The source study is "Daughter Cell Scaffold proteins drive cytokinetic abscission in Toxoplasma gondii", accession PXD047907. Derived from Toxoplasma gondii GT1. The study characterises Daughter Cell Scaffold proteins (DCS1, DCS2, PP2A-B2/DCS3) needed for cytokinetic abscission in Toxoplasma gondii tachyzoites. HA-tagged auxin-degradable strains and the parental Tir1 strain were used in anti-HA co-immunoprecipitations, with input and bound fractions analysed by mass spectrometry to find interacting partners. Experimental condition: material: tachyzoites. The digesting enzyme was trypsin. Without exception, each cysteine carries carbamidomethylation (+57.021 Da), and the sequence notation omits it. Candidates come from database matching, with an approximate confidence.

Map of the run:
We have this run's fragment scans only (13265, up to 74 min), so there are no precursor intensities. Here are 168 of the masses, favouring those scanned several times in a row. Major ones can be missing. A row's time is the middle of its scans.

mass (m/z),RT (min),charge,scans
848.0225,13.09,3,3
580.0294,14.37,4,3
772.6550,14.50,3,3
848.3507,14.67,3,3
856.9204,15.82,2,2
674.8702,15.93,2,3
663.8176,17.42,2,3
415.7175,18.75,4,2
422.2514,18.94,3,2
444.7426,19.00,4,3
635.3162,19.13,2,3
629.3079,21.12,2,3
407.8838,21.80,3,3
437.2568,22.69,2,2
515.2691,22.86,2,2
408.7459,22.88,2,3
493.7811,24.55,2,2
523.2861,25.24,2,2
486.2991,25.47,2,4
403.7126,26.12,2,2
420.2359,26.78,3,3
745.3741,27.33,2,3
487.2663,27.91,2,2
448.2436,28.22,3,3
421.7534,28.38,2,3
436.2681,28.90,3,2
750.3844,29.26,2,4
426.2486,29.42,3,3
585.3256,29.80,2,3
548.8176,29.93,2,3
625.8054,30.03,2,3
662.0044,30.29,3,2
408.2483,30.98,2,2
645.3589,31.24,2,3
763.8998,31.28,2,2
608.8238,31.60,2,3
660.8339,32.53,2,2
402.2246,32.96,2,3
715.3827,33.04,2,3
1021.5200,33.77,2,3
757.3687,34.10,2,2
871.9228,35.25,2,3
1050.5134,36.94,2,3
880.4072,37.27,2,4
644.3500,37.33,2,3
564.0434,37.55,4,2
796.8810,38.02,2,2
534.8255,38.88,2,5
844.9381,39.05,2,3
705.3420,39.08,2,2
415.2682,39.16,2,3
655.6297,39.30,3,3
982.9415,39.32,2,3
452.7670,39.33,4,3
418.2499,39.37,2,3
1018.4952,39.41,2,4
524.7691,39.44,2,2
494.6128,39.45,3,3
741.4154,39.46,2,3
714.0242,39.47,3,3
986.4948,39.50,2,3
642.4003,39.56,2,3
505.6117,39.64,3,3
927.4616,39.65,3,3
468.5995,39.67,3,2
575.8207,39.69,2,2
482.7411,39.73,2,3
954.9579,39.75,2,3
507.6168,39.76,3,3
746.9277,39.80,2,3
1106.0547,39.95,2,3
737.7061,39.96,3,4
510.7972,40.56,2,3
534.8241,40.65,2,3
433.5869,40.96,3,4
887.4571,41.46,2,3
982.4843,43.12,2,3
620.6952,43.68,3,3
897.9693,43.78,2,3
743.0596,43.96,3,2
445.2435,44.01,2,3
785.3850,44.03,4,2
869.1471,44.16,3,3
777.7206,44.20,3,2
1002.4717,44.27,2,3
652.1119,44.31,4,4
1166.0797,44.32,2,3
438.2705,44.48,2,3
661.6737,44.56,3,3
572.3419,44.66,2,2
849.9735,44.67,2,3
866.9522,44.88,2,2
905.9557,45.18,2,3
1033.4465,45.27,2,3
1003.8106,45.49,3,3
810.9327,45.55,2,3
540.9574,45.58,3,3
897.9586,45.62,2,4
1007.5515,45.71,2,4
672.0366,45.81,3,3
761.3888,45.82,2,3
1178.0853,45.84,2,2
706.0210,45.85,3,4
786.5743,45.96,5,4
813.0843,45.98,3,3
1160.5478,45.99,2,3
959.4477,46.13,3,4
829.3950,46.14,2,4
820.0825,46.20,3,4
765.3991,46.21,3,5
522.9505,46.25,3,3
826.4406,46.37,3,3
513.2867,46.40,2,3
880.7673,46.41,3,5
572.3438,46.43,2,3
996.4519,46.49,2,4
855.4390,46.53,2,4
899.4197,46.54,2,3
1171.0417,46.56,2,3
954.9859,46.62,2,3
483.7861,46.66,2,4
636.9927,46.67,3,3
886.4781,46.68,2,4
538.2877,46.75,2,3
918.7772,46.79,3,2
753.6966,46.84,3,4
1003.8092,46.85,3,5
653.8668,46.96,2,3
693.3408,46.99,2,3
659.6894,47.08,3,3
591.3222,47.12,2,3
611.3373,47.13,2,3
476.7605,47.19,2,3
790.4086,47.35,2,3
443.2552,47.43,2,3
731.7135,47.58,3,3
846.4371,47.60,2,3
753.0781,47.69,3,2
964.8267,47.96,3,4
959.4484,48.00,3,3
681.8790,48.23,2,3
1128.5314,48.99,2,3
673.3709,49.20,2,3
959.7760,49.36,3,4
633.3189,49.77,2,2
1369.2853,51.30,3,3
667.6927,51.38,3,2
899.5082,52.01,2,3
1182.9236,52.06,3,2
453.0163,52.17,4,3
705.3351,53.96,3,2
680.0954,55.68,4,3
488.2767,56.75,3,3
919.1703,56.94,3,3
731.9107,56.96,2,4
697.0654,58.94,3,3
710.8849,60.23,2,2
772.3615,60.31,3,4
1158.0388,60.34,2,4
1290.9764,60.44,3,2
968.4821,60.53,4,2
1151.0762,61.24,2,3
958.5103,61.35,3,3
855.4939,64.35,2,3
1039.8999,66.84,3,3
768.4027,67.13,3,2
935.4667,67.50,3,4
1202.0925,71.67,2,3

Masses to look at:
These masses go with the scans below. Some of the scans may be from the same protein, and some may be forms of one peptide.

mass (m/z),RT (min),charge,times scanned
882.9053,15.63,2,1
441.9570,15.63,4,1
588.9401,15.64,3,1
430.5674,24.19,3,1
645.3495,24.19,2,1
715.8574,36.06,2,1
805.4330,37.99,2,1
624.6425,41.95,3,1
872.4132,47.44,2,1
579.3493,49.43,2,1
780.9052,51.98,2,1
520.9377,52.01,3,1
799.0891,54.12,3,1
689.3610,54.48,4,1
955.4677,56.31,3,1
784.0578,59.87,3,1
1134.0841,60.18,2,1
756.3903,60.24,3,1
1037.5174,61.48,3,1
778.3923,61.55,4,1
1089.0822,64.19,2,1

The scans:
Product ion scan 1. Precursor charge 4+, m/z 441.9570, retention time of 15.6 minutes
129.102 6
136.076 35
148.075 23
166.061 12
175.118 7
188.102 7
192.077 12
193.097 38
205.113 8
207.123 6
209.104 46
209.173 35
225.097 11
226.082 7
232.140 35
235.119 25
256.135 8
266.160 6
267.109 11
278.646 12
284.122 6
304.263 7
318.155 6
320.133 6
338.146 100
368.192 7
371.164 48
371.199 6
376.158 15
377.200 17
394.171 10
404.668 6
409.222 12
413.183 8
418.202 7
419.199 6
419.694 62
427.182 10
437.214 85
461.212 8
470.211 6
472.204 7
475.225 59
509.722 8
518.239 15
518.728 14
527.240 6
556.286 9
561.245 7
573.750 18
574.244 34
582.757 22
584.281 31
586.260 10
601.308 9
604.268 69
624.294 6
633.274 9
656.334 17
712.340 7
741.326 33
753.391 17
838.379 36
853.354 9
Likeliest peptide: AHEVFQNTPHEGGEGR
Confidence: secure
Lower-ranked matches: n/a
Protein: Putative 26s proteasome subunit p55 (TGGT1_261210, A0A125YZG8)
Ion assignments:
129.102 6 ?
136.076 35 ?
148.075 23 ?
166.061 12 ?
175.118 7 y1
188.102 7 ?
192.077 12 ?
193.097 38 ?
205.113 8 ?
207.123 6 internal-PH-CO
209.104 46 b2
209.173 35 ?
225.097 11 ?
226.082 7 ?
232.140 35 y2
235.119 25 internal-PH
256.135 8 ?
266.160 6 ?
267.109 11 internal-HE
278.646 12 ?
284.122 6 ?
304.263 7 ?
318.155 6 ?
320.133 6 b3-H2O
338.146 100 b3
368.192 7 ?
371.164 48 y7²⁺
371.199 6 ?
376.158 15 ?
377.200 17 ?
394.171 10 ?
404.668 6 ?
409.222 12 a4
413.183 8 ?
418.202 7 y4
419.199 6 b4-H2O
419.694 62 y8²⁺
427.182 10 ?
437.214 85 b4
461.212 8 y9-H2O²⁺
470.211 6 ?
472.204 7 ?
475.225 59 y5
509.722 8 ?
518.239 15 y10-H2O²⁺
518.728 14 y10-NH3²⁺
527.240 6 y10²⁺
556.286 9 a5
561.245 7 ?
573.750 18 ?
574.244 34 ?
582.757 22 y11-NH3²⁺
584.281 31 b5
586.260 10 y6-H2O
601.308 9 ?
604.268 69 y6
624.294 6 ?
633.274 9 ?
656.334 17 ?
712.340 7 b6
741.326 33 y7
753.391 17 ?
838.379 36 y8
853.354 9 ?

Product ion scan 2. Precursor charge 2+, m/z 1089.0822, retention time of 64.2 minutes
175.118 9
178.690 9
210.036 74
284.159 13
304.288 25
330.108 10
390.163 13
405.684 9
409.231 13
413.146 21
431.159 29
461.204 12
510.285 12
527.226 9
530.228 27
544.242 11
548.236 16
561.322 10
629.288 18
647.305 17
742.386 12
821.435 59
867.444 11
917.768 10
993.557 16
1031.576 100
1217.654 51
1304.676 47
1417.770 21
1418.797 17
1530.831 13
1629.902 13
Likeliest peptide: DMTTVVLLSWPLPYEATLK
Confidence: probable
Lower-ranked matches: n/a
Protein: Putative 26s proteasome subunit p55 (TGGT1_261210, A0A125YZG8)
Ion assignments:
175.118 9 ?
178.690 9 ?
210.036 74 ?
284.159 13 ?
304.288 25 ?
330.108 10 b3-H2O
390.163 13 internal-PYE
405.684 9 ?
409.231 13 ?
413.146 21 ?
431.159 29 b4-H2O
461.204 12 internal-PYEA
510.285 12 ?
527.226 9 ?
530.228 27 b5-H2O
544.242 11 ?
548.236 16 b5
561.322 10 y5
629.288 18 b6-H2O
647.305 17 b6
742.386 12 b7-H2O
821.435 59 y7
867.444 11 ?
917.768 10 ?
993.557 16 ?
1031.576 100 y9
1217.654 51 y10
1304.676 47 y11
1417.770 21 y12
1418.797 17 ?
1530.831 13 y13
1629.902 13 y14

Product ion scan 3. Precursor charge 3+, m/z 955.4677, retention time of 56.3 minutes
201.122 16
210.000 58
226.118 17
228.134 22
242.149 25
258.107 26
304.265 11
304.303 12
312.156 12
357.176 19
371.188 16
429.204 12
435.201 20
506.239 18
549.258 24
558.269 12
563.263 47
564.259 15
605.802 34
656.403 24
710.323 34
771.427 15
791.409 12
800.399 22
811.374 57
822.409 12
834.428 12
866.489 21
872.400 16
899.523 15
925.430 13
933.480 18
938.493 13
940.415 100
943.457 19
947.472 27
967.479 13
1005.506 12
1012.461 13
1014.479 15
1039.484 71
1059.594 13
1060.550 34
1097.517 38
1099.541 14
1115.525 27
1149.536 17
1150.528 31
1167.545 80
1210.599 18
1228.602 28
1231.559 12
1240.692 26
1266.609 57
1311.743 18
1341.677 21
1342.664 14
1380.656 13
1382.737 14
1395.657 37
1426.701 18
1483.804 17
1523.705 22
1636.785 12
Likeliest peptide: EAEGKIDEAATILQEVQVETFGAMER
Confidence: secure
Lower-ranked matches: n/a
Protein: Putative 26s proteasome subunit p55 (TGGT1_261210, A0A125YZG8)
Ion assignments:
201.122 16 ?
210.000 58 ?
226.118 17 ?
228.134 22 internal-VQ
242.149 25 internal-LQ
258.107 26 internal-QE
304.265 11 ?
304.303 12 ?
312.156 12 ?
357.176 19 internal-QEV
371.188 16 ?
429.204 12 ?
435.201 20 y3
506.239 18 y4
549.258 24 b11-H2O²⁺
558.269 12 b11²⁺
563.263 47 y5
564.259 15 ?
605.802 34 b12-H2O²⁺
656.403 24 ?
710.323 34 y6
771.427 15 ?
791.409 12 ?
800.399 22 ?
811.374 57 y7
822.409 12 ?
834.428 12 ?
866.489 21 ?
872.400 16 b8
899.523 15 ?
925.430 13 b9-H2O
933.480 18 ?
938.493 13 ?
940.415 100 y8
943.457 19 ?
947.472 27 ?
967.479 13 ?
1005.506 12 ?
1012.461 13 ?
1014.479 15 b10
1039.484 71 y9
1059.594 13 ?
1060.550 34 ?
1097.517 38 b11-H2O
1099.541 14 ?
1115.525 27 b11
1149.536 17 y10-H2O
1150.528 31 y10-NH3
1167.545 80 y10
1210.599 18 b12-H2O
1228.602 28 b12
1231.559 12 ?
1240.692 26 ?
1266.609 57 y11
1311.743 18 ?
1341.677 21 b13
1342.664 14 ?
1380.656 13 ?
1382.737 14 ?
1395.657 37 y12
1426.701 18 ?
1483.804 17 ?
1523.705 22 y13
1636.785 12 y14

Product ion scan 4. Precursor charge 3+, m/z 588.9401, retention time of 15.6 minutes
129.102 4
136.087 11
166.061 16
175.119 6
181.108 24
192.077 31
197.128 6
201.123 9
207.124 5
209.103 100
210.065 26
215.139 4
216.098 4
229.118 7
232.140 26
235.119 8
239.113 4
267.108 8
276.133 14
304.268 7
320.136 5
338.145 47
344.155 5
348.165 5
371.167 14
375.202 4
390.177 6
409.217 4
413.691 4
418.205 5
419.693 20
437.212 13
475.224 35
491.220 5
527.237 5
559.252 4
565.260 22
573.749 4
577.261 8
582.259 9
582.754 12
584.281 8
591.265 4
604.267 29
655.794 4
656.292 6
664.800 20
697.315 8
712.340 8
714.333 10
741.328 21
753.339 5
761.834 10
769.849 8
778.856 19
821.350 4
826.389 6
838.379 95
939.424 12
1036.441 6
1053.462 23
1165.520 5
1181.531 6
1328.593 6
Same neutral mass as scan 1, at another charge and at about the same time. The peaks in common include scan 1's y4, y5, y6, y7, y7²⁺, y8, y8²⁺ and y10²⁺.
Likeliest peptide: AHEVFQNTPHEGGEGR
Confidence: secure
Lower-ranked matches: n/a
Protein: Putative 26s proteasome subunit p55 (TGGT1_261210, A0A125YZG8)
Ion assignments:
129.102 4 ?
136.087 11 ?
166.061 16 ?
175.119 6 y1
181.108 24 a2
192.077 31 ?
197.128 6 ?
201.123 9 internal-EV-CO
207.124 5 internal-PH-CO
209.103 100 b2
210.065 26 ?
215.139 4 ?
216.098 4 internal-NT
229.118 7 internal-EV
232.140 26 y2
235.119 8 internal-PH
239.113 4 internal-HE-CO
267.108 8 internal-HE
276.133 14 internal-FQ
304.268 7 ?
320.136 5 b3-H2O
338.145 47 b3
344.155 5 y3-NH3
348.165 5 ?
371.167 14 y7²⁺
375.202 4 internal-VFQ
390.177 6 internal-FQN
409.217 4 a4
413.691 4 b7²⁺
418.205 5 y4
419.693 20 y8²⁺
437.212 13 b4
475.224 35 y5
491.220 5 internal-FQNT
527.237 5 y10²⁺
559.252 4 ?
565.260 22 y15³⁺
573.749 4 ?
577.261 8 ?
582.259 9 y11-H2O²⁺
582.754 12 y11-NH3²⁺
584.281 8 b5
591.265 4 y11²⁺
604.267 29 y6
655.794 4 y12-H2O²⁺
656.292 6 y12-NH3²⁺
664.800 20 y12²⁺
697.315 8 ?
712.340 8 b6
714.333 10 y13²⁺
741.328 21 y7
753.339 5 ?
761.834 10 ?
769.849 8 y14-H2O²⁺
778.856 19 y14²⁺
821.350 4 y8-NH3
826.389 6 b7
838.379 95 y8
939.424 12 y9
1036.441 6 y10-NH3
1053.462 23 y10
1165.520 5 ?
1181.531 6 y11
1328.593 6 y12

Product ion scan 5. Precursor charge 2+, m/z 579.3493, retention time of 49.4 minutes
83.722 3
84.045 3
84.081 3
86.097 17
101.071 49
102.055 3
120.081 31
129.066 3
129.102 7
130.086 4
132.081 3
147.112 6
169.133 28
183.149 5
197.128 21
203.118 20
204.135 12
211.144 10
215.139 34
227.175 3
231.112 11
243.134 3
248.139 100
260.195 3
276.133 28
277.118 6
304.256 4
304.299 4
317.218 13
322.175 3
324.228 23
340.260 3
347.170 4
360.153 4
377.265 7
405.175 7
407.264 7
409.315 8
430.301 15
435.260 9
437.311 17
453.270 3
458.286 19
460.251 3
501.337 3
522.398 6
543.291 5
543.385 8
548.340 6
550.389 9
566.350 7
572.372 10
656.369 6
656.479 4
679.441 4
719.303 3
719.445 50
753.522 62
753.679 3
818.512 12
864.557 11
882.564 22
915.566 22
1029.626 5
Likeliest peptide: EIPVFAQLLK
Confidence: secure
Lower-ranked matches: n/a
Protein: Putative 26s proteasome subunit p55 (TGGT1_261210, A0A125YZG8)
Ion assignments:
83.722 3 ?
84.045 3 imm(E-H2O)
84.081 3 imm(K-NH3)
86.097 17 imm(L/I)
101.071 49 imm(Q)
102.055 3 a1
120.081 31 imm(F)
129.066 3 ?
129.102 7 y1-H2O
130.086 4 y1-NH3
132.081 3 ?
147.112 6 y1
169.133 28 ?
183.149 5 ?
197.128 21 ?
203.118 20 ?
204.135 12 ?
211.144 10 ?
215.139 34 a2
227.175 3 ?
231.112 11 ?
243.134 3 b2
248.139 100 ?
260.195 3 y2
276.133 28 ?
277.118 6 ?
304.256 4 ?
304.299 4 ?
317.218 13 ?
322.175 3 b3-H2O
324.228 23 ?
340.260 3 ?
347.170 4 internal-FAQ
360.153 4 ?
377.265 7 ?
405.175 7 ?
407.264 7 ?
409.315 8 ?
430.301 15 ?
435.260 9 ?
437.311 17 ?
453.270 3 ?
458.286 19 y8²⁺
460.251 3 ?
501.337 3 y4
522.398 6 ?
543.291 5 internal-PVFAQ
543.385 8 ?
548.340 6 ?
550.389 9 ?
566.350 7 ?
572.372 10 y5
656.369 6 ?
656.479 4 ?
679.441 4 ?
719.303 3 ?
719.445 50 y6
753.522 62 ?
753.679 3 ?
818.512 12 y7
864.557 11 ?
882.564 22 ?
915.566 22 y8
1029.626 5 ?

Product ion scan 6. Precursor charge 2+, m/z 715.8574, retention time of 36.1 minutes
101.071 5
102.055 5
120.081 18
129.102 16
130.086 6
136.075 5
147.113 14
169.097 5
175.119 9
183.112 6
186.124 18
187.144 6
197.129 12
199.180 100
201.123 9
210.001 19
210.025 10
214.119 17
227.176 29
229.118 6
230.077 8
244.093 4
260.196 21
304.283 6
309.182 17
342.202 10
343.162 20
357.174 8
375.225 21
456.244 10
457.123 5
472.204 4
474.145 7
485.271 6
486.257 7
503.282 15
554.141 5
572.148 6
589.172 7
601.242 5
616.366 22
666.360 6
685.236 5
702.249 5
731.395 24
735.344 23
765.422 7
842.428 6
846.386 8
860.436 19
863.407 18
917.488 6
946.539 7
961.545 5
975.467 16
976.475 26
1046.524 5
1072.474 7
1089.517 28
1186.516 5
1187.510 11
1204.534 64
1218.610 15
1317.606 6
Likeliest peptide: LLDNDEDLQDLK
Confidence: secure
Lower-ranked matches: n/a
Protein: Putative 26s proteasome subunit p55 (TGGT1_261210, A0A125YZG8)
Ion assignments:
101.071 5 imm(Q)
102.055 5 imm(E)
120.081 18 ?
129.102 16 y1-H2O
130.086 6 y1-NH3
136.075 5 ?
147.113 14 y1
169.097 5 ?
175.119 9 ?
183.112 6 ?
186.124 18 ?
187.144 6 ?
197.129 12 ?
199.180 100 a2
201.123 9 internal-LD-CO
210.001 19 ?
210.025 10 ?
214.119 17 ?
227.176 29 b2
229.118 6 internal-LD
230.077 8 internal-DN
244.093 4 internal-QD
260.196 21 y2
304.283 6 ?
309.182 17 ?
342.202 10 b3
343.162 20 internal-LDN
357.174 8 ?
375.225 21 y3
456.244 10 b4
457.123 5 ?
472.204 4 internal-DLQD
474.145 7 internal-DNDE
485.271 6 y4-H2O
486.257 7 y4-NH3
503.282 15 y4
554.141 5 ?
572.148 6 ?
589.172 7 ?
601.242 5 ?
616.366 22 y5
666.360 6 ?
685.236 5 ?
702.249 5 ?
731.395 24 y6
735.344 23 ?
765.422 7 ?
842.428 6 y7-H2O
846.386 8 ?
860.436 19 y7
863.407 18 ?
917.488 6 ?
946.539 7 ?
961.545 5 ?
975.467 16 y8
976.475 26 ?
1046.524 5 ?
1072.474 7 y9-NH3
1089.517 28 y9
1186.516 5 y10-H2O
1187.510 11 y10-NH3
1204.534 64 y10
1218.610 15 ?
1317.606 6 y11

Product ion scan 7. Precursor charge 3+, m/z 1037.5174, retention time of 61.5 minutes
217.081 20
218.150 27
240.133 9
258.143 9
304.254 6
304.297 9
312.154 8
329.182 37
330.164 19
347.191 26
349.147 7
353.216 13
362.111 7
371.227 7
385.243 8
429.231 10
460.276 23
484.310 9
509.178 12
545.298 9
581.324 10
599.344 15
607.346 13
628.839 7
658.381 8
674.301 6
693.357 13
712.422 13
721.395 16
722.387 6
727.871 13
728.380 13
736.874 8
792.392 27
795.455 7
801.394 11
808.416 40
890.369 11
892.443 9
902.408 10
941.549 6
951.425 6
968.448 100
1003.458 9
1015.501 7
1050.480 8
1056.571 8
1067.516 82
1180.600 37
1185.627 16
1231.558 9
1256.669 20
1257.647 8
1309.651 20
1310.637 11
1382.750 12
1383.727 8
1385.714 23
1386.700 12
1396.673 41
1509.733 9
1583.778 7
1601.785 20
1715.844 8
Likeliest peptide: VASLLDITKDEAESEISELVCSNFIEAK
Confidence: secure
Lower-ranked matches: n/a
Protein: Putative 26s proteasome subunit p55 (TGGT1_261210, A0A125YZG8)
Ion assignments:
217.081 20 internal-ES
218.150 27 y2
240.133 9 b3-H2O
258.143 9 b3
304.254 6 ?
304.297 9 ?
312.154 8 ?
329.182 37 y3-H2O
330.164 19 y3-NH3
347.191 26 y3
349.147 7 internal-SNF
353.216 13 b4-H2O
362.111 7 internal-CSN
371.227 7 b4
385.243 8 internal-ASLL
429.231 10 internal-SLLD
460.276 23 y4
484.310 9 b5
509.178 12 internal-CSNF
545.298 9 ?
581.324 10 b6-H2O
599.344 15 b6
607.346 13 y5
628.839 7 b12²⁺
658.381 8 ?
674.301 6 ?
693.357 13 b13²⁺
712.422 13 b7
721.395 16 y6
722.387 6 ?
727.871 13 b14-H2O²⁺
728.380 13 b14-H2O²⁺ iso1
736.874 8 b14²⁺
792.392 27 b15-H2O²⁺
795.455 7 b8-H2O
801.394 11 b15²⁺
808.416 40 y7
890.369 11 ?
892.443 9 b17-H2O²⁺
902.408 10 ?
941.549 6 ?
951.425 6 y8-NH3
968.448 100 y8
1003.458 9 ?
1015.501 7 ?
1050.480 8 y9-NH3
1056.571 8 ?
1067.516 82 y9
1180.600 37 y10
1185.627 16 b11
1231.558 9 ?
1256.669 20 b12
1257.647 8 ?
1309.651 20 y11
1310.637 11 ?
1382.750 12 ?
1383.727 8 ?
1385.714 23 b13
1386.700 12 ?
1396.673 41 y12
1509.733 9 ?
1583.778 7 b15-H2O
1601.785 20 b15
1715.844 8 ?

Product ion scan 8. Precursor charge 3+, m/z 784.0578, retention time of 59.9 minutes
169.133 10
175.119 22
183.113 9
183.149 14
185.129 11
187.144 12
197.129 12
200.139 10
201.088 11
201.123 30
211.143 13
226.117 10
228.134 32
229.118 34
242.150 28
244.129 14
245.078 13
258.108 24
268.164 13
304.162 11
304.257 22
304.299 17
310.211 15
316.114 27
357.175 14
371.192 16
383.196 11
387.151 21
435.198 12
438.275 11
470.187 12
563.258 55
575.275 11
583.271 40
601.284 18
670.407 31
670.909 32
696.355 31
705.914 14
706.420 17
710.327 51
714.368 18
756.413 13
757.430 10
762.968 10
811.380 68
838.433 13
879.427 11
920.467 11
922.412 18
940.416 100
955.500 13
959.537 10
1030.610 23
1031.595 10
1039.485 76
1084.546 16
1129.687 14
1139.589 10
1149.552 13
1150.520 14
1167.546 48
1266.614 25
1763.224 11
Against scan 3, the neutral mass is about 514.23 Da lighter. Recurring here: that scan's y3, y5, y6, y7, y8, y9, y10 and y11. Moved by the same mass: scan 3's b11 to 601.284 (b6 here), b12 to 714.368 (b7 here).
Likeliest peptide: IDEAATILQEVQVETFGAMER
Confidence: secure
Lower-ranked matches: n/a
Protein: Putative 26s proteasome subunit p55 (TGGT1_261210, A0A125YZG8)
Ion assignments:
169.133 10 ?
175.119 22 y1
183.113 9 ?
183.149 14 ?
185.129 11 ?
187.144 12 ?
197.129 12 ?
200.139 10 internal-VQ-CO
201.088 11 internal-EA
201.123 30 a2
211.143 13 ?
226.117 10 internal-AAT-H2O
228.134 32 internal-VQ
229.118 34 b2
242.150 28 internal-LQ
244.129 14 internal-AAT
245.078 13 internal-DE
258.108 24 internal-QE
268.164 13 ?
304.162 11 y2
304.257 22 ?
304.299 17 ?
310.211 15 ?
316.114 27 internal-DEA
357.175 14 internal-QEV
371.192 16 internal-LQE
383.196 11 ?
387.151 21 internal-DEAA
435.198 12 y3
438.275 11 ?
470.187 12 ?
563.258 55 y5
575.275 11 y10-H2O²⁺
583.271 40 b6-H2O
601.284 18 b6
670.407 31 ?
670.909 32 ?
696.355 31 b7-H2O
705.914 14 ?
706.420 17 ?
710.327 51 y6
714.368 18 b7
756.413 13 ?
757.430 10 ?
762.968 10 ?
811.380 68 y7
838.433 13 ?
879.427 11 ?
920.467 11 ?
922.412 18 y8-H2O
940.416 100 y8
955.500 13 b9
959.537 10 ?
1030.610 23 ?
1031.595 10 ?
1039.485 76 y9
1084.546 16 b10
1129.687 14 ?
1139.589 10 ?
1149.552 13 y10-H2O
1150.520 14 y10-NH3
1167.546 48 y10
1266.614 25 y11
1763.224 11 ?

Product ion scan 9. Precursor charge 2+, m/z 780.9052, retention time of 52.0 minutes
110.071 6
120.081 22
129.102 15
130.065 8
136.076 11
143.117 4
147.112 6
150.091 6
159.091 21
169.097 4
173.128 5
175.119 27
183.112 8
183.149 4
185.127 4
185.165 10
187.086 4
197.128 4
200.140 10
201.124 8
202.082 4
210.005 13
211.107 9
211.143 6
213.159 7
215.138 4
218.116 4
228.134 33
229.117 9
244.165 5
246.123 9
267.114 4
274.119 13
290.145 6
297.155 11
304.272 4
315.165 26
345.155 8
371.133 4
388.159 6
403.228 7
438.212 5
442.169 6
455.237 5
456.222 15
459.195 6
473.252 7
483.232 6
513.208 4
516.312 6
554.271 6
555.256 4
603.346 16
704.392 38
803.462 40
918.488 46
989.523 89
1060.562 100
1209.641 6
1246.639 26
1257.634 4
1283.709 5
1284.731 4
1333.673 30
Likeliest peptide: LNSWAADVTSLLDR
Confidence: secure
Lower-ranked matches: n/a
Protein: Putative 26s proteasome subunit p55 (TGGT1_261210, A0A125YZG8)
Ion assignments:
110.071 6 ?
120.081 22 ?
129.102 15 ?
130.065 8 ?
136.076 11 ?
143.117 4 ?
147.112 6 ?
150.091 6 ?
159.091 21 imm(W)
169.097 4 ?
173.128 5 internal-VT-CO
175.119 27 y1
183.112 8 internal-VT-H2O
183.149 4 ?
185.127 4 ?
185.165 10 ?
187.086 4 ?
197.128 4 ?
200.140 10 a2
201.124 8 internal-VT
202.082 4 internal-NS
210.005 13 ?
211.107 9 b2-NH3
211.143 6 ?
213.159 7 ?
215.138 4 ?
218.116 4 ?
228.134 33 b2
229.117 9 internal-LD
244.165 5 ?
246.123 9 internal-SW-CO
267.114 4 ?
274.119 13 internal-SW
290.145 6 y2
297.155 11 b3-H2O
304.272 4 ?
315.165 26 b3
345.155 8 internal-SWA
371.133 4 ?
388.159 6 internal-NSW
403.228 7 y3
438.212 5 ?
442.169 6 ?
455.237 5 ?
456.222 15 ?
459.195 6 internal-NSWA
473.252 7 ?
483.232 6 b4-H2O
513.208 4 ?
516.312 6 y4
554.271 6 b5-H2O
555.256 4 b5-NH3
603.346 16 y5
704.392 38 y6
803.462 40 y7
918.488 46 y8
989.523 89 y9
1060.562 100 y10
1209.641 6 ?
1246.639 26 y11
1257.634 4 ?
1283.709 5 ?
1284.731 4 ?
1333.673 30 y12

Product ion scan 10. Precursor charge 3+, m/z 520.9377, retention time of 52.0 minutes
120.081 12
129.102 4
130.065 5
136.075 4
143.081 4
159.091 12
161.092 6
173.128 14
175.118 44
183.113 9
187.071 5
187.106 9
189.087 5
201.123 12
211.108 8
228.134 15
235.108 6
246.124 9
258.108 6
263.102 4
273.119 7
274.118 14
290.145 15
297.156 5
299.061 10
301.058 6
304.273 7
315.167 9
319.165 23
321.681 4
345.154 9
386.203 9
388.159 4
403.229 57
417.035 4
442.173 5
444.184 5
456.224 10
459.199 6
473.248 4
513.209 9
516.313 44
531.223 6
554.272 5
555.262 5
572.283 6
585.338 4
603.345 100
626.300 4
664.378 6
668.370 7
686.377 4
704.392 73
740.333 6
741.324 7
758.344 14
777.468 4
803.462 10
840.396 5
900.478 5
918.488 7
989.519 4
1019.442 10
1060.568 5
Same neutral mass as scan 9, in a different charge state and at about the same time. Recurring here: that scan's y3, y4, y5, y6, y7, y8, y9 and y10.
Likeliest peptide: LNSWAADVTSLLDR
Confidence: secure
Lower-ranked matches: n/a
Protein: Putative 26s proteasome subunit p55 (TGGT1_261210, A0A125YZG8)
Ion assignments:
120.081 12 ?
129.102 4 ?
130.065 5 ?
136.075 4 ?
143.081 4 internal-AA
159.091 12 imm(W)
161.092 6 internal-TS-CO
173.128 14 internal-VT-CO
175.118 44 y1
183.113 9 internal-VT-H2O
187.071 5 internal-AD
187.106 9 ?
189.087 5 internal-TS
201.123 12 internal-VT
211.108 8 b2-NH3
228.134 15 b2
235.108 6 ?
246.124 9 internal-SW-CO
258.108 6 internal-AAD
263.102 4 ?
273.119 7 y2-NH3
274.118 14 internal-SW
290.145 15 y2
297.156 5 b3-H2O
299.061 10 ?
301.058 6 ?
304.273 7 ?
315.167 9 b3
319.165 23 ?
321.681 4 ?
345.154 9 internal-SWA
386.203 9 y3-NH3
388.159 4 internal-NSW
403.229 57 y3
417.035 4 ?
442.173 5 ?
444.184 5 internal-WAAD
456.224 10 ?
459.199 6 internal-NSWA
473.248 4 ?
513.209 9 ?
516.313 44 y4
531.223 6 ?
554.272 5 b5-H2O
555.262 5 ?
572.283 6 b5
585.338 4 y5-H2O
603.345 100 y5
626.300 4 ?
664.378 6 ?
668.370 7 ?
686.377 4 y6-H2O
704.392 73 y6
740.333 6 b7-H2O
741.324 7 b7-NH3
758.344 14 b7
777.468 4 ?
803.462 10 y7
840.396 5 ?
900.478 5 y8-H2O
918.488 7 y8
989.519 4 y9
1019.442 10 ?
1060.568 5 y10

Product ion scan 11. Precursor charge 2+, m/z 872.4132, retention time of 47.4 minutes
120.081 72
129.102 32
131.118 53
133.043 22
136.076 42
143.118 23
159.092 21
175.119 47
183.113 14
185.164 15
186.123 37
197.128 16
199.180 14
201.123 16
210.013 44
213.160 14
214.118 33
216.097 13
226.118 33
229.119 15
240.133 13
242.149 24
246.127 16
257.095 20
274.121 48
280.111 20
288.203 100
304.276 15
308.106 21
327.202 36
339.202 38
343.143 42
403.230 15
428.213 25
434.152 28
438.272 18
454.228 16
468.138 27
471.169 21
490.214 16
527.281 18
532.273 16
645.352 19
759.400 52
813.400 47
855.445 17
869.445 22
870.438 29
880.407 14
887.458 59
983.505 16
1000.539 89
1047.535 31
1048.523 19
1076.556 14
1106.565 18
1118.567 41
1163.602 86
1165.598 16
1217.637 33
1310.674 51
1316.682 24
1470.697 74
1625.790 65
Likeliest peptide: LCCFYLQNLEDLR
Confidence: secure
Lower-ranked matches: n/a
Protein: Putative 26s proteasome subunit p55 (TGGT1_261210, A0A125YZG8)
Ion assignments:
120.081 72 imm(F)
129.102 32 ?
131.118 53 ?
133.043 22 imm(C(cam))
136.076 42 imm(Y)
143.118 23 ?
159.092 21 ?
175.119 47 y1
183.113 14 ?
185.164 15 ?
186.123 37 ?
197.128 16 ?
199.180 14 ?
201.123 16 internal-DL-CO
210.013 44 ?
213.160 14 ?
214.118 33 ?
216.097 13 ?
226.118 33 ?
229.119 15 internal-DL
240.133 13 ?
242.149 24 internal-LQ
246.127 16 a2
257.095 20 ?
274.121 48 b2
280.111 20 internal-CF-CO
288.203 100 y2
304.276 15 ?
308.106 21 internal-CF
327.202 36 ?
339.202 38 ?
343.143 42 ?
403.230 15 y3
428.213 25 ?
434.152 28 b3
438.272 18 ?
454.228 16 ?
468.138 27 internal-CCF
471.169 21 internal-CFY
490.214 16 ?
527.281 18 ?
532.273 16 y4
645.352 19 y5
759.400 52 y6
813.400 47 ?
855.445 17 ?
869.445 22 y7-H2O
870.438 29 y7-NH3
880.407 14 ?
887.458 59 y7
983.505 16 y8-NH3
1000.539 89 y8
1047.535 31 ?
1048.523 19 ?
1076.556 14 ?
1106.565 18 ?
1118.567 41 ?
1163.602 86 y9
1165.598 16 ?
1217.637 33 ?
1310.674 51 y10
1316.682 24 ?
1470.697 74 y11
1625.790 65 ?

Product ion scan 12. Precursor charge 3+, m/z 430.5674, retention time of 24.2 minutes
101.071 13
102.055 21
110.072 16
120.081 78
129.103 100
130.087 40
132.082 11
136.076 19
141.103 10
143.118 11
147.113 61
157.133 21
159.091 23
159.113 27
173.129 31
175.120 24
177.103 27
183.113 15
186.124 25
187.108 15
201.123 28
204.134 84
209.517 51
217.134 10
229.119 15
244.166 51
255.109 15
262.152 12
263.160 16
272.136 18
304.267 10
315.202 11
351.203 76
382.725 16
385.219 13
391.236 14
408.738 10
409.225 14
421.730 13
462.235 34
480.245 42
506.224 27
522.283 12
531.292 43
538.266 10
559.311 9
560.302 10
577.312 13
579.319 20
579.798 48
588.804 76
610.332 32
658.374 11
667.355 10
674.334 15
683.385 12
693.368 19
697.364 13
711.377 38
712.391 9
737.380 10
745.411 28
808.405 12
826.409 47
Likeliest peptide: IDRPAGTVEFGK
Confidence: secure
Lower-ranked matches: n/a
Protein: Putative 26s proteasome subunit p55 (TGGT1_261210, A0A125YZG8)
Ion assignments:
101.071 13 ?
102.055 21 imm(E)
110.072 16 ?
120.081 78 imm(F)
129.103 100 y1-H2O
130.087 40 y1-NH3
132.082 11 ?
136.076 19 ?
141.103 10 ?
143.118 11 ?
147.113 61 y1
157.133 21 ?
159.091 23 ?
159.113 27 ?
173.129 31 ?
175.120 24 ?
177.103 27 ?
183.113 15 ?
186.124 25 y2-H2O
187.108 15 y2-NH3
201.123 28 a2
204.134 84 y2
209.517 51 ?
217.134 10 ?
229.119 15 b2
244.166 51 ?
255.109 15 ?
262.152 12 ?
263.160 16 ?
272.136 18 internal-DR
304.267 10 ?
315.202 11 ?
351.203 76 y3
382.725 16 ?
385.219 13 b3
391.236 14 ?
408.738 10 ?
409.225 14 ?
421.730 13 ?
462.235 34 y4-H2O
480.245 42 y4
506.224 27 ?
522.283 12 y10-H2O²⁺
531.292 43 y10²⁺
538.266 10 ?
559.311 9 ?
560.302 10 ?
577.312 13 ?
579.319 20 y5
579.798 48 y11-H2O²⁺
588.804 76 y11²⁺
610.332 32 b6
658.374 11 ?
667.355 10 ?
674.334 15 ?
683.385 12 a7
693.368 19 b7-H2O
697.364 13 ?
711.377 38 b7
712.391 9 ?
737.380 10 y7
745.411 28 ?
808.405 12 ?
826.409 47 ?

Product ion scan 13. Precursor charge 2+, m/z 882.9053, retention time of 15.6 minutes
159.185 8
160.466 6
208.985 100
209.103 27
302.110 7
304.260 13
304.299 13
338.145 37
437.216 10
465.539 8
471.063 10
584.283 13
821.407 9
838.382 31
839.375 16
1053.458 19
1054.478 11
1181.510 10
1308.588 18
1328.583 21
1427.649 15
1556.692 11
Same neutral mass as scan 4, at another charge and at about the same time. Recurring here: that scan's b2, b3, b4, b5, y8, y10, y11 and y12.
Likeliest peptide: AHEVFQNTPHEGGEGR
Confidence: probable
Lower-ranked matches: n/a
Protein: Putative 26s proteasome subunit p55 (TGGT1_261210, A0A125YZG8)
Ion assignments:
159.185 8 ?
160.466 6 ?
208.985 100 ?
209.103 27 b2
302.110 7 ?
304.260 13 ?
304.299 13 ?
338.145 37 b3
437.216 10 b4
465.539 8 ?
471.063 10 ?
584.283 13 b5
821.407 9 ?
838.382 31 y8
839.375 16 ?
1053.458 19 y10
1054.478 11 ?
1181.510 10 y11
1308.588 18 ?
1328.583 21 y12
1427.649 15 y13
1556.692 11 y14

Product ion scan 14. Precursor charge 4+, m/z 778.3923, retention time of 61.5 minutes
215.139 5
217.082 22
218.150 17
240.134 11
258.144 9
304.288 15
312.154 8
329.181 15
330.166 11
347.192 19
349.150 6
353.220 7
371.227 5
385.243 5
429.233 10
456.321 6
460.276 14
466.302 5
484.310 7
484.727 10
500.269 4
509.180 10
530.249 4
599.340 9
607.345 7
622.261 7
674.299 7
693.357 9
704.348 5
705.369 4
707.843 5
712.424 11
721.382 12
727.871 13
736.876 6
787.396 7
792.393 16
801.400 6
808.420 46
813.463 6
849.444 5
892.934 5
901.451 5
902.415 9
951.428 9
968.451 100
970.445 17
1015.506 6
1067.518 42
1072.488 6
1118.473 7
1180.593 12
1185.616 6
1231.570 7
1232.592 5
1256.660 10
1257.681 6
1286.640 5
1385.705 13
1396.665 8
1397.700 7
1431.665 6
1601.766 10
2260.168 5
Same neutral mass as scan 7, in a different charge state and at about the same time. Recurring here: that scan's y4, y5, y6, y7, y8, y9, y10 and y12.
Likeliest peptide: VASLLDITKDEAESEISELVCSNFIEAK
Confidence: secure
Lower-ranked matches: n/a
Protein: Putative 26s proteasome subunit p55 (TGGT1_261210, A0A125YZG8)
Ion assignments:
215.139 5 internal-IT
217.082 22 internal-ES
218.150 17 y2
240.134 11 b3-H2O
258.144 9 b3
304.288 15 ?
312.154 8 ?
329.181 15 y3-H2O
330.166 11 y3-NH3
347.192 19 y3
349.150 6 internal-SNF
353.220 7 b4-H2O
371.227 5 b4
385.243 5 internal-ASLL
429.233 10 internal-SLLD
456.321 6 ?
460.276 14 y4
466.302 5 b5-H2O
484.310 7 b5
484.727 10 y8²⁺
500.269 4 ?
509.180 10 internal-CSNF
530.249 4 ?
599.340 9 b6
607.345 7 y5
622.261 7 ?
674.299 7 ?
693.357 9 b13²⁺
704.348 5 y6-NH3
705.369 4 ?
707.843 5 ?
712.424 11 b7
721.382 12 y6
727.871 13 b14-H2O²⁺
736.876 6 b14²⁺
787.396 7 ?
792.393 16 b15-H2O²⁺
801.400 6 b15²⁺
808.420 46 y7
813.463 6 b8
849.444 5 b16-NH3²⁺
892.934 5 b17-NH3²⁺
901.451 5 b17²⁺
902.415 9 ?
951.428 9 y8-NH3
968.451 100 y8
970.445 17 ?
1015.506 6 ?
1067.518 42 y9
1072.488 6 ?
1118.473 7 ?
1180.593 12 y10
1185.616 6 b11
1231.570 7 ?
1232.592 5 ?
1256.660 10 b12
1257.681 6 ?
1286.640 5 ?
1385.705 13 b13
1396.665 8 y12
1397.700 7 ?
1431.665 6 ?
1601.766 10 b15
2260.168 5 ?

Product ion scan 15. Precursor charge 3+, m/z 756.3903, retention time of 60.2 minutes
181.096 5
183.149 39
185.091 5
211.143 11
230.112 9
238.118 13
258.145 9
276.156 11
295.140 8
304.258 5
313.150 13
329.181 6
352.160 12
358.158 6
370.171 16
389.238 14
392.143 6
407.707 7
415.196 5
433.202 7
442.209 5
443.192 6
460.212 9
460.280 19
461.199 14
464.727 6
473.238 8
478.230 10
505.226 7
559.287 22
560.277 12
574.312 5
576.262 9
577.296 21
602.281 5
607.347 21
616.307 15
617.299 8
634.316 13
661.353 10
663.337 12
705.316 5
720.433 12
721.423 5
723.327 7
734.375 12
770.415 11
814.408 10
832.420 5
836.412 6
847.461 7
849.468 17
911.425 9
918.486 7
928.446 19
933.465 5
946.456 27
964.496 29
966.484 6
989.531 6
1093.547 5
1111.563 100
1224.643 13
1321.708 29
Likeliest peptide: QTTFVGPTNPIFDELFALEK
Confidence: secure
Lower-ranked matches: n/a
Protein: Putative 26s proteasome subunit p55 (TGGT1_261210, A0A125YZG8)
Ion assignments:
181.096 5 ?
183.149 39 internal-PI-CO
185.091 5 ?
211.143 11 internal-PI
230.112 9 b2
238.118 13 ?
258.145 9 y2-H2O
276.156 11 y2
295.140 8 ?
304.258 5 ?
313.150 13 b3-H2O
329.181 6 ?
352.160 12 ?
358.158 6 internal-DEL
370.171 16 internal-GPTN
389.238 14 y3
392.143 6 internal-FDE
407.707 7 ?
415.196 5 ?
433.202 7 ?
442.209 5 ?
443.192 6 ?
460.212 9 b4-H2O
460.280 19 y4
461.199 14 b4-NH3
464.727 6 ?
473.238 8 internal-PIFD
478.230 10 b4
505.226 7 internal-IFDE
559.287 22 b5-H2O
560.277 12 b5-NH3
574.312 5 ?
576.262 9 ?
577.296 21 b5
602.281 5 internal-PIFDE
607.347 21 y5
616.307 15 b6-H2O
617.299 8 b6-NH3
634.316 13 b6
661.353 10 y11²⁺
663.337 12 ?
705.316 5 ?
720.433 12 y6
721.423 5 ?
723.327 7 ?
734.375 12 ?
770.415 11 ?
814.408 10 b8-H2O
832.420 5 b8
836.412 6 ?
847.461 7 ?
849.468 17 y7
911.425 9 ?
918.486 7 ?
928.446 19 b9-H2O
933.465 5 ?
946.456 27 b9
964.496 29 y8
966.484 6 ?
989.531 6 ?
1093.547 5 y9-H2O
1111.563 100 y9
1224.643 13 y10
1321.708 29 y11

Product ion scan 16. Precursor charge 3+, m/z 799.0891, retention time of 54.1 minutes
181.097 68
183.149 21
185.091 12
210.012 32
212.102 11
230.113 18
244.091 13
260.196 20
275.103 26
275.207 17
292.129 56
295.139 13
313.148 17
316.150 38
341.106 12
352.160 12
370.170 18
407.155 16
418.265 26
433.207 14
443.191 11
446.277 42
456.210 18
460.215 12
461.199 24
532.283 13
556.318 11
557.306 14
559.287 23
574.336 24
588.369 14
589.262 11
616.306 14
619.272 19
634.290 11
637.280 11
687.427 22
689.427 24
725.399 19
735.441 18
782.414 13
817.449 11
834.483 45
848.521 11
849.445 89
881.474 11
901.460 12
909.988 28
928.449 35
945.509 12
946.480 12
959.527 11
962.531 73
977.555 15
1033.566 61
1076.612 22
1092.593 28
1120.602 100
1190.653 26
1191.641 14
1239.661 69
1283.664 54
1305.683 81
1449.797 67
Compared with scan 15, this peptide measures about 128.10 Da heavier. Recurring here: that scan's b2. Shifted by that mass: that scan's y4 to 588.369 (y5 here), y5 to 735.441 (y6 here), y6 to 848.521 (y7 here), y7 to 977.555 (y8 here), y8 to 1092.593 (y9 here).
Likeliest peptide: QTTFVGPTNPIFDELFALEKK
Confidence: secure
Lower-ranked matches: n/a
Protein: Putative 26s proteasome subunit p55 (TGGT1_261210, A0A125YZG8)
Ion assignments:
181.097 68 ?
183.149 21 ?
185.091 12 ?
210.012 32 ?
212.102 11 b2-H2O
230.113 18 b2
244.091 13 ?
260.196 20 ?
275.103 26 ?
275.207 17 y2
292.129 56 ?
295.139 13 ?
313.148 17 b3-H2O
316.150 38 ?
341.106 12 ?
352.160 12 ?
370.170 18 internal-GPTN
407.155 16 ?
418.265 26 ?
433.207 14 ?
443.191 11 ?
446.277 42 ?
456.210 18 ?
460.215 12 b4-H2O
461.199 24 b4-NH3
532.283 13 ?
556.318 11 ?
557.306 14 ?
559.287 23 b5-H2O
574.336 24 ?
588.369 14 y5
589.262 11 ?
616.306 14 b6-H2O
619.272 19 ?
634.290 11 ?
637.280 11 ?
687.427 22 ?
689.427 24 ?
725.399 19 y12²⁺
735.441 18 y6
782.414 13 y13²⁺
817.449 11 ?
834.483 45 ?
848.521 11 y7
849.445 89 ?
881.474 11 y15²⁺
901.460 12 y16-NH3²⁺
909.988 28 y16²⁺
928.449 35 b9-H2O
945.509 12 ?
946.480 12 ?
959.527 11 y17²⁺
962.531 73 ?
977.555 15 y8
1033.566 61 ?
1076.612 22 ?
1092.593 28 y9
1120.602 100 ?
1190.653 26 ?
1191.641 14 ?
1239.661 69 y10
1283.664 54 ?
1305.683 81 ?
1449.797 67 y12
Looks chimeric with: YQDNLEFLQWLK, 2+, precursor 798.91. Ions: 260.196: y2; 292.129: b2; 407.155: b3; 446.277: y3; 574.336: y4; 834.483: y6; 1076.612: y8; 1190.653: y9; 1305.683: y10

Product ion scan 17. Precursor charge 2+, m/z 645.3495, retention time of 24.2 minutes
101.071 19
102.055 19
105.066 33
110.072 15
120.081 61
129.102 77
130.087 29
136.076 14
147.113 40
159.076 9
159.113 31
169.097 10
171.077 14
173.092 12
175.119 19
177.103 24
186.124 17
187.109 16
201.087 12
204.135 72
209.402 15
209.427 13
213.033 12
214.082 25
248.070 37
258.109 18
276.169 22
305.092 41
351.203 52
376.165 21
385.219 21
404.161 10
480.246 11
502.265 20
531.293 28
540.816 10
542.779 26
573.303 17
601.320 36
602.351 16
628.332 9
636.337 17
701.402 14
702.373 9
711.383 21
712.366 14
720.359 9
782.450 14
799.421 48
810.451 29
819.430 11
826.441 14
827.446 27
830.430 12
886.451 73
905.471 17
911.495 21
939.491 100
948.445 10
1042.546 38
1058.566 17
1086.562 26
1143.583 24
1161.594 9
The same neutral mass as scan 12, at another charge and at about the same time. The peaks in common include scan 12's b3, b7, y1, y2, y3, y4 and y10²⁺.
Likeliest peptide: IDRPAGTVEFGK
Confidence: secure
Lower-ranked matches: n/a
Protein: Putative 26s proteasome subunit p55 (TGGT1_261210, A0A125YZG8)
Ion assignments:
101.071 19 ?
102.055 19 imm(E)
105.066 33 ?
110.072 15 ?
120.081 61 imm(F)
129.102 77 y1-H2O
130.087 29 y1-NH3
136.076 14 ?
147.113 40 y1
159.076 9 ?
159.113 31 ?
169.097 10 ?
171.077 14 ?
173.092 12 ?
175.119 19 ?
177.103 24 ?
186.124 17 y2-H2O
187.109 16 y2-NH3
201.087 12 ?
204.135 72 y2
209.402 15 ?
209.427 13 ?
213.033 12 ?
214.082 25 ?
248.070 37 ?
258.109 18 ?
276.169 22 ?
305.092 41 ?
351.203 52 y3
376.165 21 ?
385.219 21 b3
404.161 10 ?
480.246 11 y4
502.265 20 ?
531.293 28 y10²⁺
540.816 10 ?
542.779 26 ?
573.303 17 ?
601.320 36 ?
602.351 16 ?
628.332 9 ?
636.337 17 parent-H2O²⁺
701.402 14 ?
702.373 9 ?
711.383 21 b7
712.366 14 ?
720.359 9 y7-NH3
782.450 14 a8
799.421 48 ?
810.451 29 b8
819.430 11 ?
826.441 14 ?
827.446 27 ?
830.430 12 ?
886.451 73 ?
905.471 17 y9
911.495 21 a9
939.491 100 b9
948.445 10 ?
1042.546 38 ?
1058.566 17 a10
1086.562 26 b10
1143.583 24 b11
1161.594 9 ?

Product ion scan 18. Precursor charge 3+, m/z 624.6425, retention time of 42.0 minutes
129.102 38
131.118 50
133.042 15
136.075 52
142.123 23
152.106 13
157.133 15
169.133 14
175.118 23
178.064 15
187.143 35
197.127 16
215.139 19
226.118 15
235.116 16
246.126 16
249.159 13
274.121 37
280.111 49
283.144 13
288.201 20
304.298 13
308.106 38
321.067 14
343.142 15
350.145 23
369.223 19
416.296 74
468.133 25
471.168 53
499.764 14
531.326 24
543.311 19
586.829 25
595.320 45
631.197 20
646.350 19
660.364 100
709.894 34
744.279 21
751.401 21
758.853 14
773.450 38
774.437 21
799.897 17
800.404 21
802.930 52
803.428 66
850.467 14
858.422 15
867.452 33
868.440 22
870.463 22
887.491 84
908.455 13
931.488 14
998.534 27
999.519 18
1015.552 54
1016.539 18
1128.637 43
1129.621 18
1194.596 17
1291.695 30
Relative to scan 11, the neutral mass is about 128.09 Da heavier. The peaks in common include scan 11's b2. Moved by the same mass: scan 11's y2 to 416.296 (y3 here), y3 to 531.326 (y4 here), y4 to 660.364 (y5 here), y5 to 773.450 (y6 here), y6 to 887.491 (y7 here).
Likeliest peptide: LCCFYLQNLEDLRK
Confidence: secure
Lower-ranked matches: n/a
Protein: Putative 26s proteasome subunit p55 (TGGT1_261210, A0A125YZG8)
Ion assignments:
129.102 38 y1-H2O
131.118 50 ?
133.042 15 imm(C(cam))
136.075 52 imm(Y)
142.123 23 ?
152.106 13 ?
157.133 15 ?
169.133 14 ?
175.118 23 ?
178.064 15 ?
187.143 35 ?
197.127 16 ?
215.139 19 ?
226.118 15 ?
235.116 16 ?
246.126 16 a2
249.159 13 ?
274.121 37 b2
280.111 49 ?
283.144 13 ?
288.201 20 ?
304.298 13 ?
308.106 38 ?
321.067 14 ?
343.142 15 ?
350.145 23 ?
369.223 19 ?
416.296 74 y3
468.133 25 internal-CCF
471.168 53 internal-CFY
499.764 14 y8-NH3²⁺
531.326 24 y4
543.311 19 ?
586.829 25 ?
595.320 45 ?
631.197 20 internal-CCFY
646.350 19 y10²⁺
660.364 100 y5
709.894 34 ?
744.279 21 b5
751.401 21 ?
758.853 14 ?
773.450 38 y6
774.437 21 ?
799.897 17 y12²⁺
800.404 21 y12²⁺ iso1
802.930 52 ?
803.428 66 ?
850.467 14 ?
858.422 15 ?
867.452 33 ?
868.440 22 ?
870.463 22 y7-NH3
887.491 84 y7
908.455 13 ?
931.488 14 ?
998.534 27 y8-NH3
999.519 18 ?
1015.552 54 y8
1016.539 18 ?
1128.637 43 y9
1129.621 18 ?
1194.596 17 ?
1291.695 30 y10

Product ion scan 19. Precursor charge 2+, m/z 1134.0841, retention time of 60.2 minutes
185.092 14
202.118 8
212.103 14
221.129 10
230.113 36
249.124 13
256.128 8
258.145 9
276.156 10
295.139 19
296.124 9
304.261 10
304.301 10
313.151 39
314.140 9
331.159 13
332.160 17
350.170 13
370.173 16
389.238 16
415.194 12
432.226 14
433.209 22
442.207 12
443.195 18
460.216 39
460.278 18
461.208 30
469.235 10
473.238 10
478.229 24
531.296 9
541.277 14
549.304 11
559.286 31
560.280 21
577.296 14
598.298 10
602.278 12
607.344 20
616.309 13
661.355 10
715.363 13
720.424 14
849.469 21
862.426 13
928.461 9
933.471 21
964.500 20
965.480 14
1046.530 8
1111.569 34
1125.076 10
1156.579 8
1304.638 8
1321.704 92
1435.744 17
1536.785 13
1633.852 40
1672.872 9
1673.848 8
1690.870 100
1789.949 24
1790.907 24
Same neutral mass as scan 15, at another charge and at about the same time. Shared peaks include scan 15's y4, y5, y6, y7, y8, y9, y11 and y11²⁺.
Likeliest peptide: QTTFVGPTNPIFDELFALEK
Confidence: secure
Lower-ranked matches: n/a
Protein: Putative 26s proteasome subunit p55 (TGGT1_261210, A0A125YZG8)
Ion assignments:
185.092 14 ?
202.118 8 a2
212.103 14 b2-H2O
221.129 10 internal-TF-CO
230.113 36 b2
249.124 13 internal-TF
256.128 8 internal-GPT
258.145 9 y2-H2O
276.156 10 y2
295.139 19 ?
296.124 9 ?
304.261 10 ?
304.301 10 ?
313.151 39 b3-H2O
314.140 9 b3-NH3
331.159 13 b3
332.160 17 internal-TTF-H2O
350.170 13 internal-TTF
370.173 16 internal-GPTN
389.238 16 y3
415.194 12 ?
432.226 14 ?
433.209 22 ?
442.207 12 ?
443.195 18 ?
460.216 39 b4-H2O
460.278 18 y4
461.208 30 b4-NH3
469.235 10 ?
473.238 10 internal-PIFD
478.229 24 b4
531.296 9 ?
541.277 14 ?
549.304 11 a5
559.286 31 b5-H2O
560.280 21 b5-NH3
577.296 14 b5
598.298 10 ?
602.278 12 internal-PIFDE
607.344 20 y5
616.309 13 b6-H2O
661.355 10 y11²⁺
715.363 13 internal-PIFDEL
720.424 14 y6
849.469 21 y7
862.426 13 ?
928.461 9 b9-H2O
933.471 21 ?
964.500 20 y8
965.480 14 ?
1046.530 8 ?
1111.569 34 y9
1125.076 10 parent-H2O²⁺
1156.579 8 b11
1304.638 8 ?
1321.704 92 y11
1435.744 17 y12
1536.785 13 y13
1633.852 40 y14
1672.872 9 y15-H2O
1673.848 8 y15-NH3
1690.870 100 y15
1789.949 24 y16
1790.907 24 ?

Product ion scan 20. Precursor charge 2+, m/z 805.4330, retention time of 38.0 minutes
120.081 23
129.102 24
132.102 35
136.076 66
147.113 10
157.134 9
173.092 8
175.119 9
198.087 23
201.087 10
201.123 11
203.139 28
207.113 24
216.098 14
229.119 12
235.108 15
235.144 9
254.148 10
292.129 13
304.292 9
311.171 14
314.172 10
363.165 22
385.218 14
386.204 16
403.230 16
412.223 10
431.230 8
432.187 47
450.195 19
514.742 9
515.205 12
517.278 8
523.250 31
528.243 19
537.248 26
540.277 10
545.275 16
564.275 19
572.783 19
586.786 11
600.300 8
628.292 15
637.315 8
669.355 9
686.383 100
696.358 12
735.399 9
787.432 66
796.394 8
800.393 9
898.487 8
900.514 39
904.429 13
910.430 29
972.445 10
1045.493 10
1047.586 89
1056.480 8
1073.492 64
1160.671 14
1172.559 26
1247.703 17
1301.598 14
Likeliest peptide: AYQSIFITPSVQQK
Confidence: secure
Lower-ranked matches: n/a
Protein: Putative 26s proteasome subunit p55 (TGGT1_261210, A0A125YZG8)
Ion assignments:
120.081 23 imm(F)
129.102 24 y1-H2O
132.102 35 ?
136.076 66 imm(Y)
147.113 10 y1
157.134 9 ?
173.092 8 ?
175.119 9 ?
198.087 23 internal-QS-H2O
201.087 10 ?
201.123 11 internal-SI
203.139 28 ?
207.113 24 a2
216.098 14 internal-QS
229.119 12 ?
235.108 15 b2
235.144 9 ?
254.148 10 ?
292.129 13 internal-YQ
304.292 9 ?
311.171 14 ?
314.172 10 ?
363.165 22 b3
385.218 14 y7-H2O²⁺
386.204 16 y3-NH3
403.230 16 y3
412.223 10 ?
431.230 8 ?
432.187 47 b4-H2O
450.195 19 b4
514.742 9 ?
515.205 12 ?
517.278 8 ?
523.250 31 ?
528.243 19 ?
537.248 26 ?
540.277 10 internal-PSVQQ
545.275 16 b5-H2O
564.275 19 ?
572.783 19 ?
586.786 11 ?
600.300 8 ?
628.292 15 ?
637.315 8 ?
669.355 9 y6-NH3
686.383 100 y6
696.358 12 ?
735.399 9 ?
787.432 66 y7
796.394 8 ?
800.393 9 ?
898.487 8 ?
900.514 39 y8
904.429 13 ?
910.430 29 ?
972.445 10 ?
1045.493 10 ?
1047.586 89 y9
1056.480 8 ?
1073.492 64 ?
1160.671 14 y10
1172.559 26 ?
1247.703 17 y11
1301.598 14 ?

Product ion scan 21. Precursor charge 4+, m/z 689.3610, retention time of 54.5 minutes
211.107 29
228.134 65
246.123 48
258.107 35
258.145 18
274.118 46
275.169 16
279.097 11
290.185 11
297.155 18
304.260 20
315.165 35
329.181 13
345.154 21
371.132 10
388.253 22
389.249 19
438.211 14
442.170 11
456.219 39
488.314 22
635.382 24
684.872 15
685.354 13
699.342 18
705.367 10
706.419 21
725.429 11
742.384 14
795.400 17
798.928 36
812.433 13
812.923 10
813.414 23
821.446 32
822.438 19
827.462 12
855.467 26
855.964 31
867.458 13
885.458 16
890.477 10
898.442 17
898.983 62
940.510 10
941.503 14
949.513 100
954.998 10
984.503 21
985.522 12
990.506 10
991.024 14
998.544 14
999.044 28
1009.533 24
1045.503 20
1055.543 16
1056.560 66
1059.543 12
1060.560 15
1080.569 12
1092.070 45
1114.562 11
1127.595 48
Likeliest peptide: LNSWAADVTSLLDRVDLCSHLIQK
Confidence: secure
Lower-ranked matches: n/a
Protein: Putative 26s proteasome subunit p55 (TGGT1_261210, A0A125YZG8)
Ion assignments:
211.107 29 b2-NH3
228.134 65 b2
246.123 48 internal-SW-CO
258.107 35 internal-AAD
258.145 18 y2-NH3
274.118 46 internal-SW
275.169 16 y2
279.097 11 ?
290.185 11 ?
297.155 18 b3-H2O
304.260 20 ?
315.165 35 b3
329.181 13 ?
345.154 21 internal-SWA
371.132 10 ?
388.253 22 y3
389.249 19 ?
438.211 14 ?
442.170 11 ?
456.219 39 ?
488.314 22 ?
635.382 24 ?
684.872 15 y11²⁺
685.354 13 ?
699.342 18 ?
705.367 10 ?
706.419 21 ?
725.429 11 y6
742.384 14 y12²⁺
795.400 17 ?
798.928 36 y13²⁺
812.433 13 b15-H2O²⁺
812.923 10 b15-NH3²⁺
813.414 23 ?
821.446 32 ?
822.438 19 ?
827.462 12 ?
855.467 26 y14²⁺
855.964 31 y14²⁺ iso1
867.458 13 y7-H2O
885.458 16 y7
890.477 10 y15-NH3²⁺
898.442 17 ?
898.983 62 y15²⁺
940.510 10 y16-H2O²⁺
941.503 14 ?
949.513 100 y16²⁺
954.998 10 ?
984.503 21 ?
985.522 12 ?
990.506 10 ?
991.024 14 ?
998.544 14 y8
999.044 28 y17²⁺
1009.533 24 ?
1045.503 20 b10
1055.543 16 ?
1056.560 66 y18²⁺
1059.543 12 ?
1060.560 15 ?
1080.569 12 ?
1092.070 45 y19²⁺
1114.562 11 ?
1127.595 48 y20²⁺

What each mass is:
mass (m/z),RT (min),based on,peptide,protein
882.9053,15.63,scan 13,AHEVFQNTPHEGGEGR,Putative 26s proteasome subunit p55 (A0A125YZG8)
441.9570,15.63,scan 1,AHEVFQNTPHEGGEGR,Putative 26s proteasome subunit p55 (A0A125YZG8)
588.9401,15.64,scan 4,AHEVFQNTPHEGGEGR,Putative 26s proteasome subunit p55 (A0A125YZG8)
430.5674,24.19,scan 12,IDRPAGTVEFGK,Putative 26s proteasome subunit p55 (A0A125YZG8)
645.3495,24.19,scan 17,IDRPAGTVEFGK,Putative 26s proteasome subunit p55 (A0A125YZG8)
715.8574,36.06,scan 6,LLDNDEDLQDLK,Putative 26s proteasome subunit p55 (A0A125YZG8)
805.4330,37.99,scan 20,AYQSIFITPSVQQK,Putative 26s proteasome subunit p55 (A0A125YZG8)
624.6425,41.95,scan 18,LCCFYLQNLEDLRK,Putative 26s proteasome subunit p55 (A0A125YZG8)
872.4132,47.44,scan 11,LCCFYLQNLEDLR,Putative 26s proteasome subunit p55 (A0A125YZG8)
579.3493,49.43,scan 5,EIPVFAQLLK,Putative 26s proteasome subunit p55 (A0A125YZG8)
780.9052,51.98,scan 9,LNSWAADVTSLLDR,Putative 26s proteasome subunit p55 (A0A125YZG8)
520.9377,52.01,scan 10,LNSWAADVTSLLDR,Putative 26s proteasome subunit p55 (A0A125YZG8)
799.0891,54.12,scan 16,QTTFVGPTNPIFDELFALEKK,Putative 26s proteasome subunit p55 (A0A125YZG8)
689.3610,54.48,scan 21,LNSWAADVTSLLDRVDLCSHLIQK,Putative 26s proteasome subunit p55 (A0A125YZG8)
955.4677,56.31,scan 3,EAEGKIDEAATILQEVQVETFGAMER,Putative 26s proteasome subunit p55 (A0A125YZG8)
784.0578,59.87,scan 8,IDEAATILQEVQVETFGAMER,Putative 26s proteasome subunit p55 (A0A125YZG8)
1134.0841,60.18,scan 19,QTTFVGPTNPIFDELFALEK,Putative 26s proteasome subunit p55 (A0A125YZG8)
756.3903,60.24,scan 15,QTTFVGPTNPIFDELFALEK,Putative 26s proteasome subunit p55 (A0A125YZG8)
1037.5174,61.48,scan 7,VASLLDITKDEAESEISELVCSNFIEAK,Putative 26s proteasome subunit p55 (A0A125YZG8)
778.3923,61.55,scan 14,VASLLDITKDEAESEISELVCSNFIEAK,Putative 26s proteasome subunit p55 (A0A125YZG8)
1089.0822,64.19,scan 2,DMTTVVLLSWPLPYEATLK,Putative 26s proteasome subunit p55 (A0A125YZG8)

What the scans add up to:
- Scans 1, 2, 3, 4, 5, 6, 7, 8, 9, 10, 11, 12, 13, 14, 15, 16, 17, 18, 19, 20 and 21: 15 peptides of Putative 26s proteasome subunit p55 (TGGT1_261210, A0A125YZG8). These scans cover residues 44-64, 77-90, 176-201, 235-246, 269-282, 323-367, 395-434 and 442-465 of its 485 residues.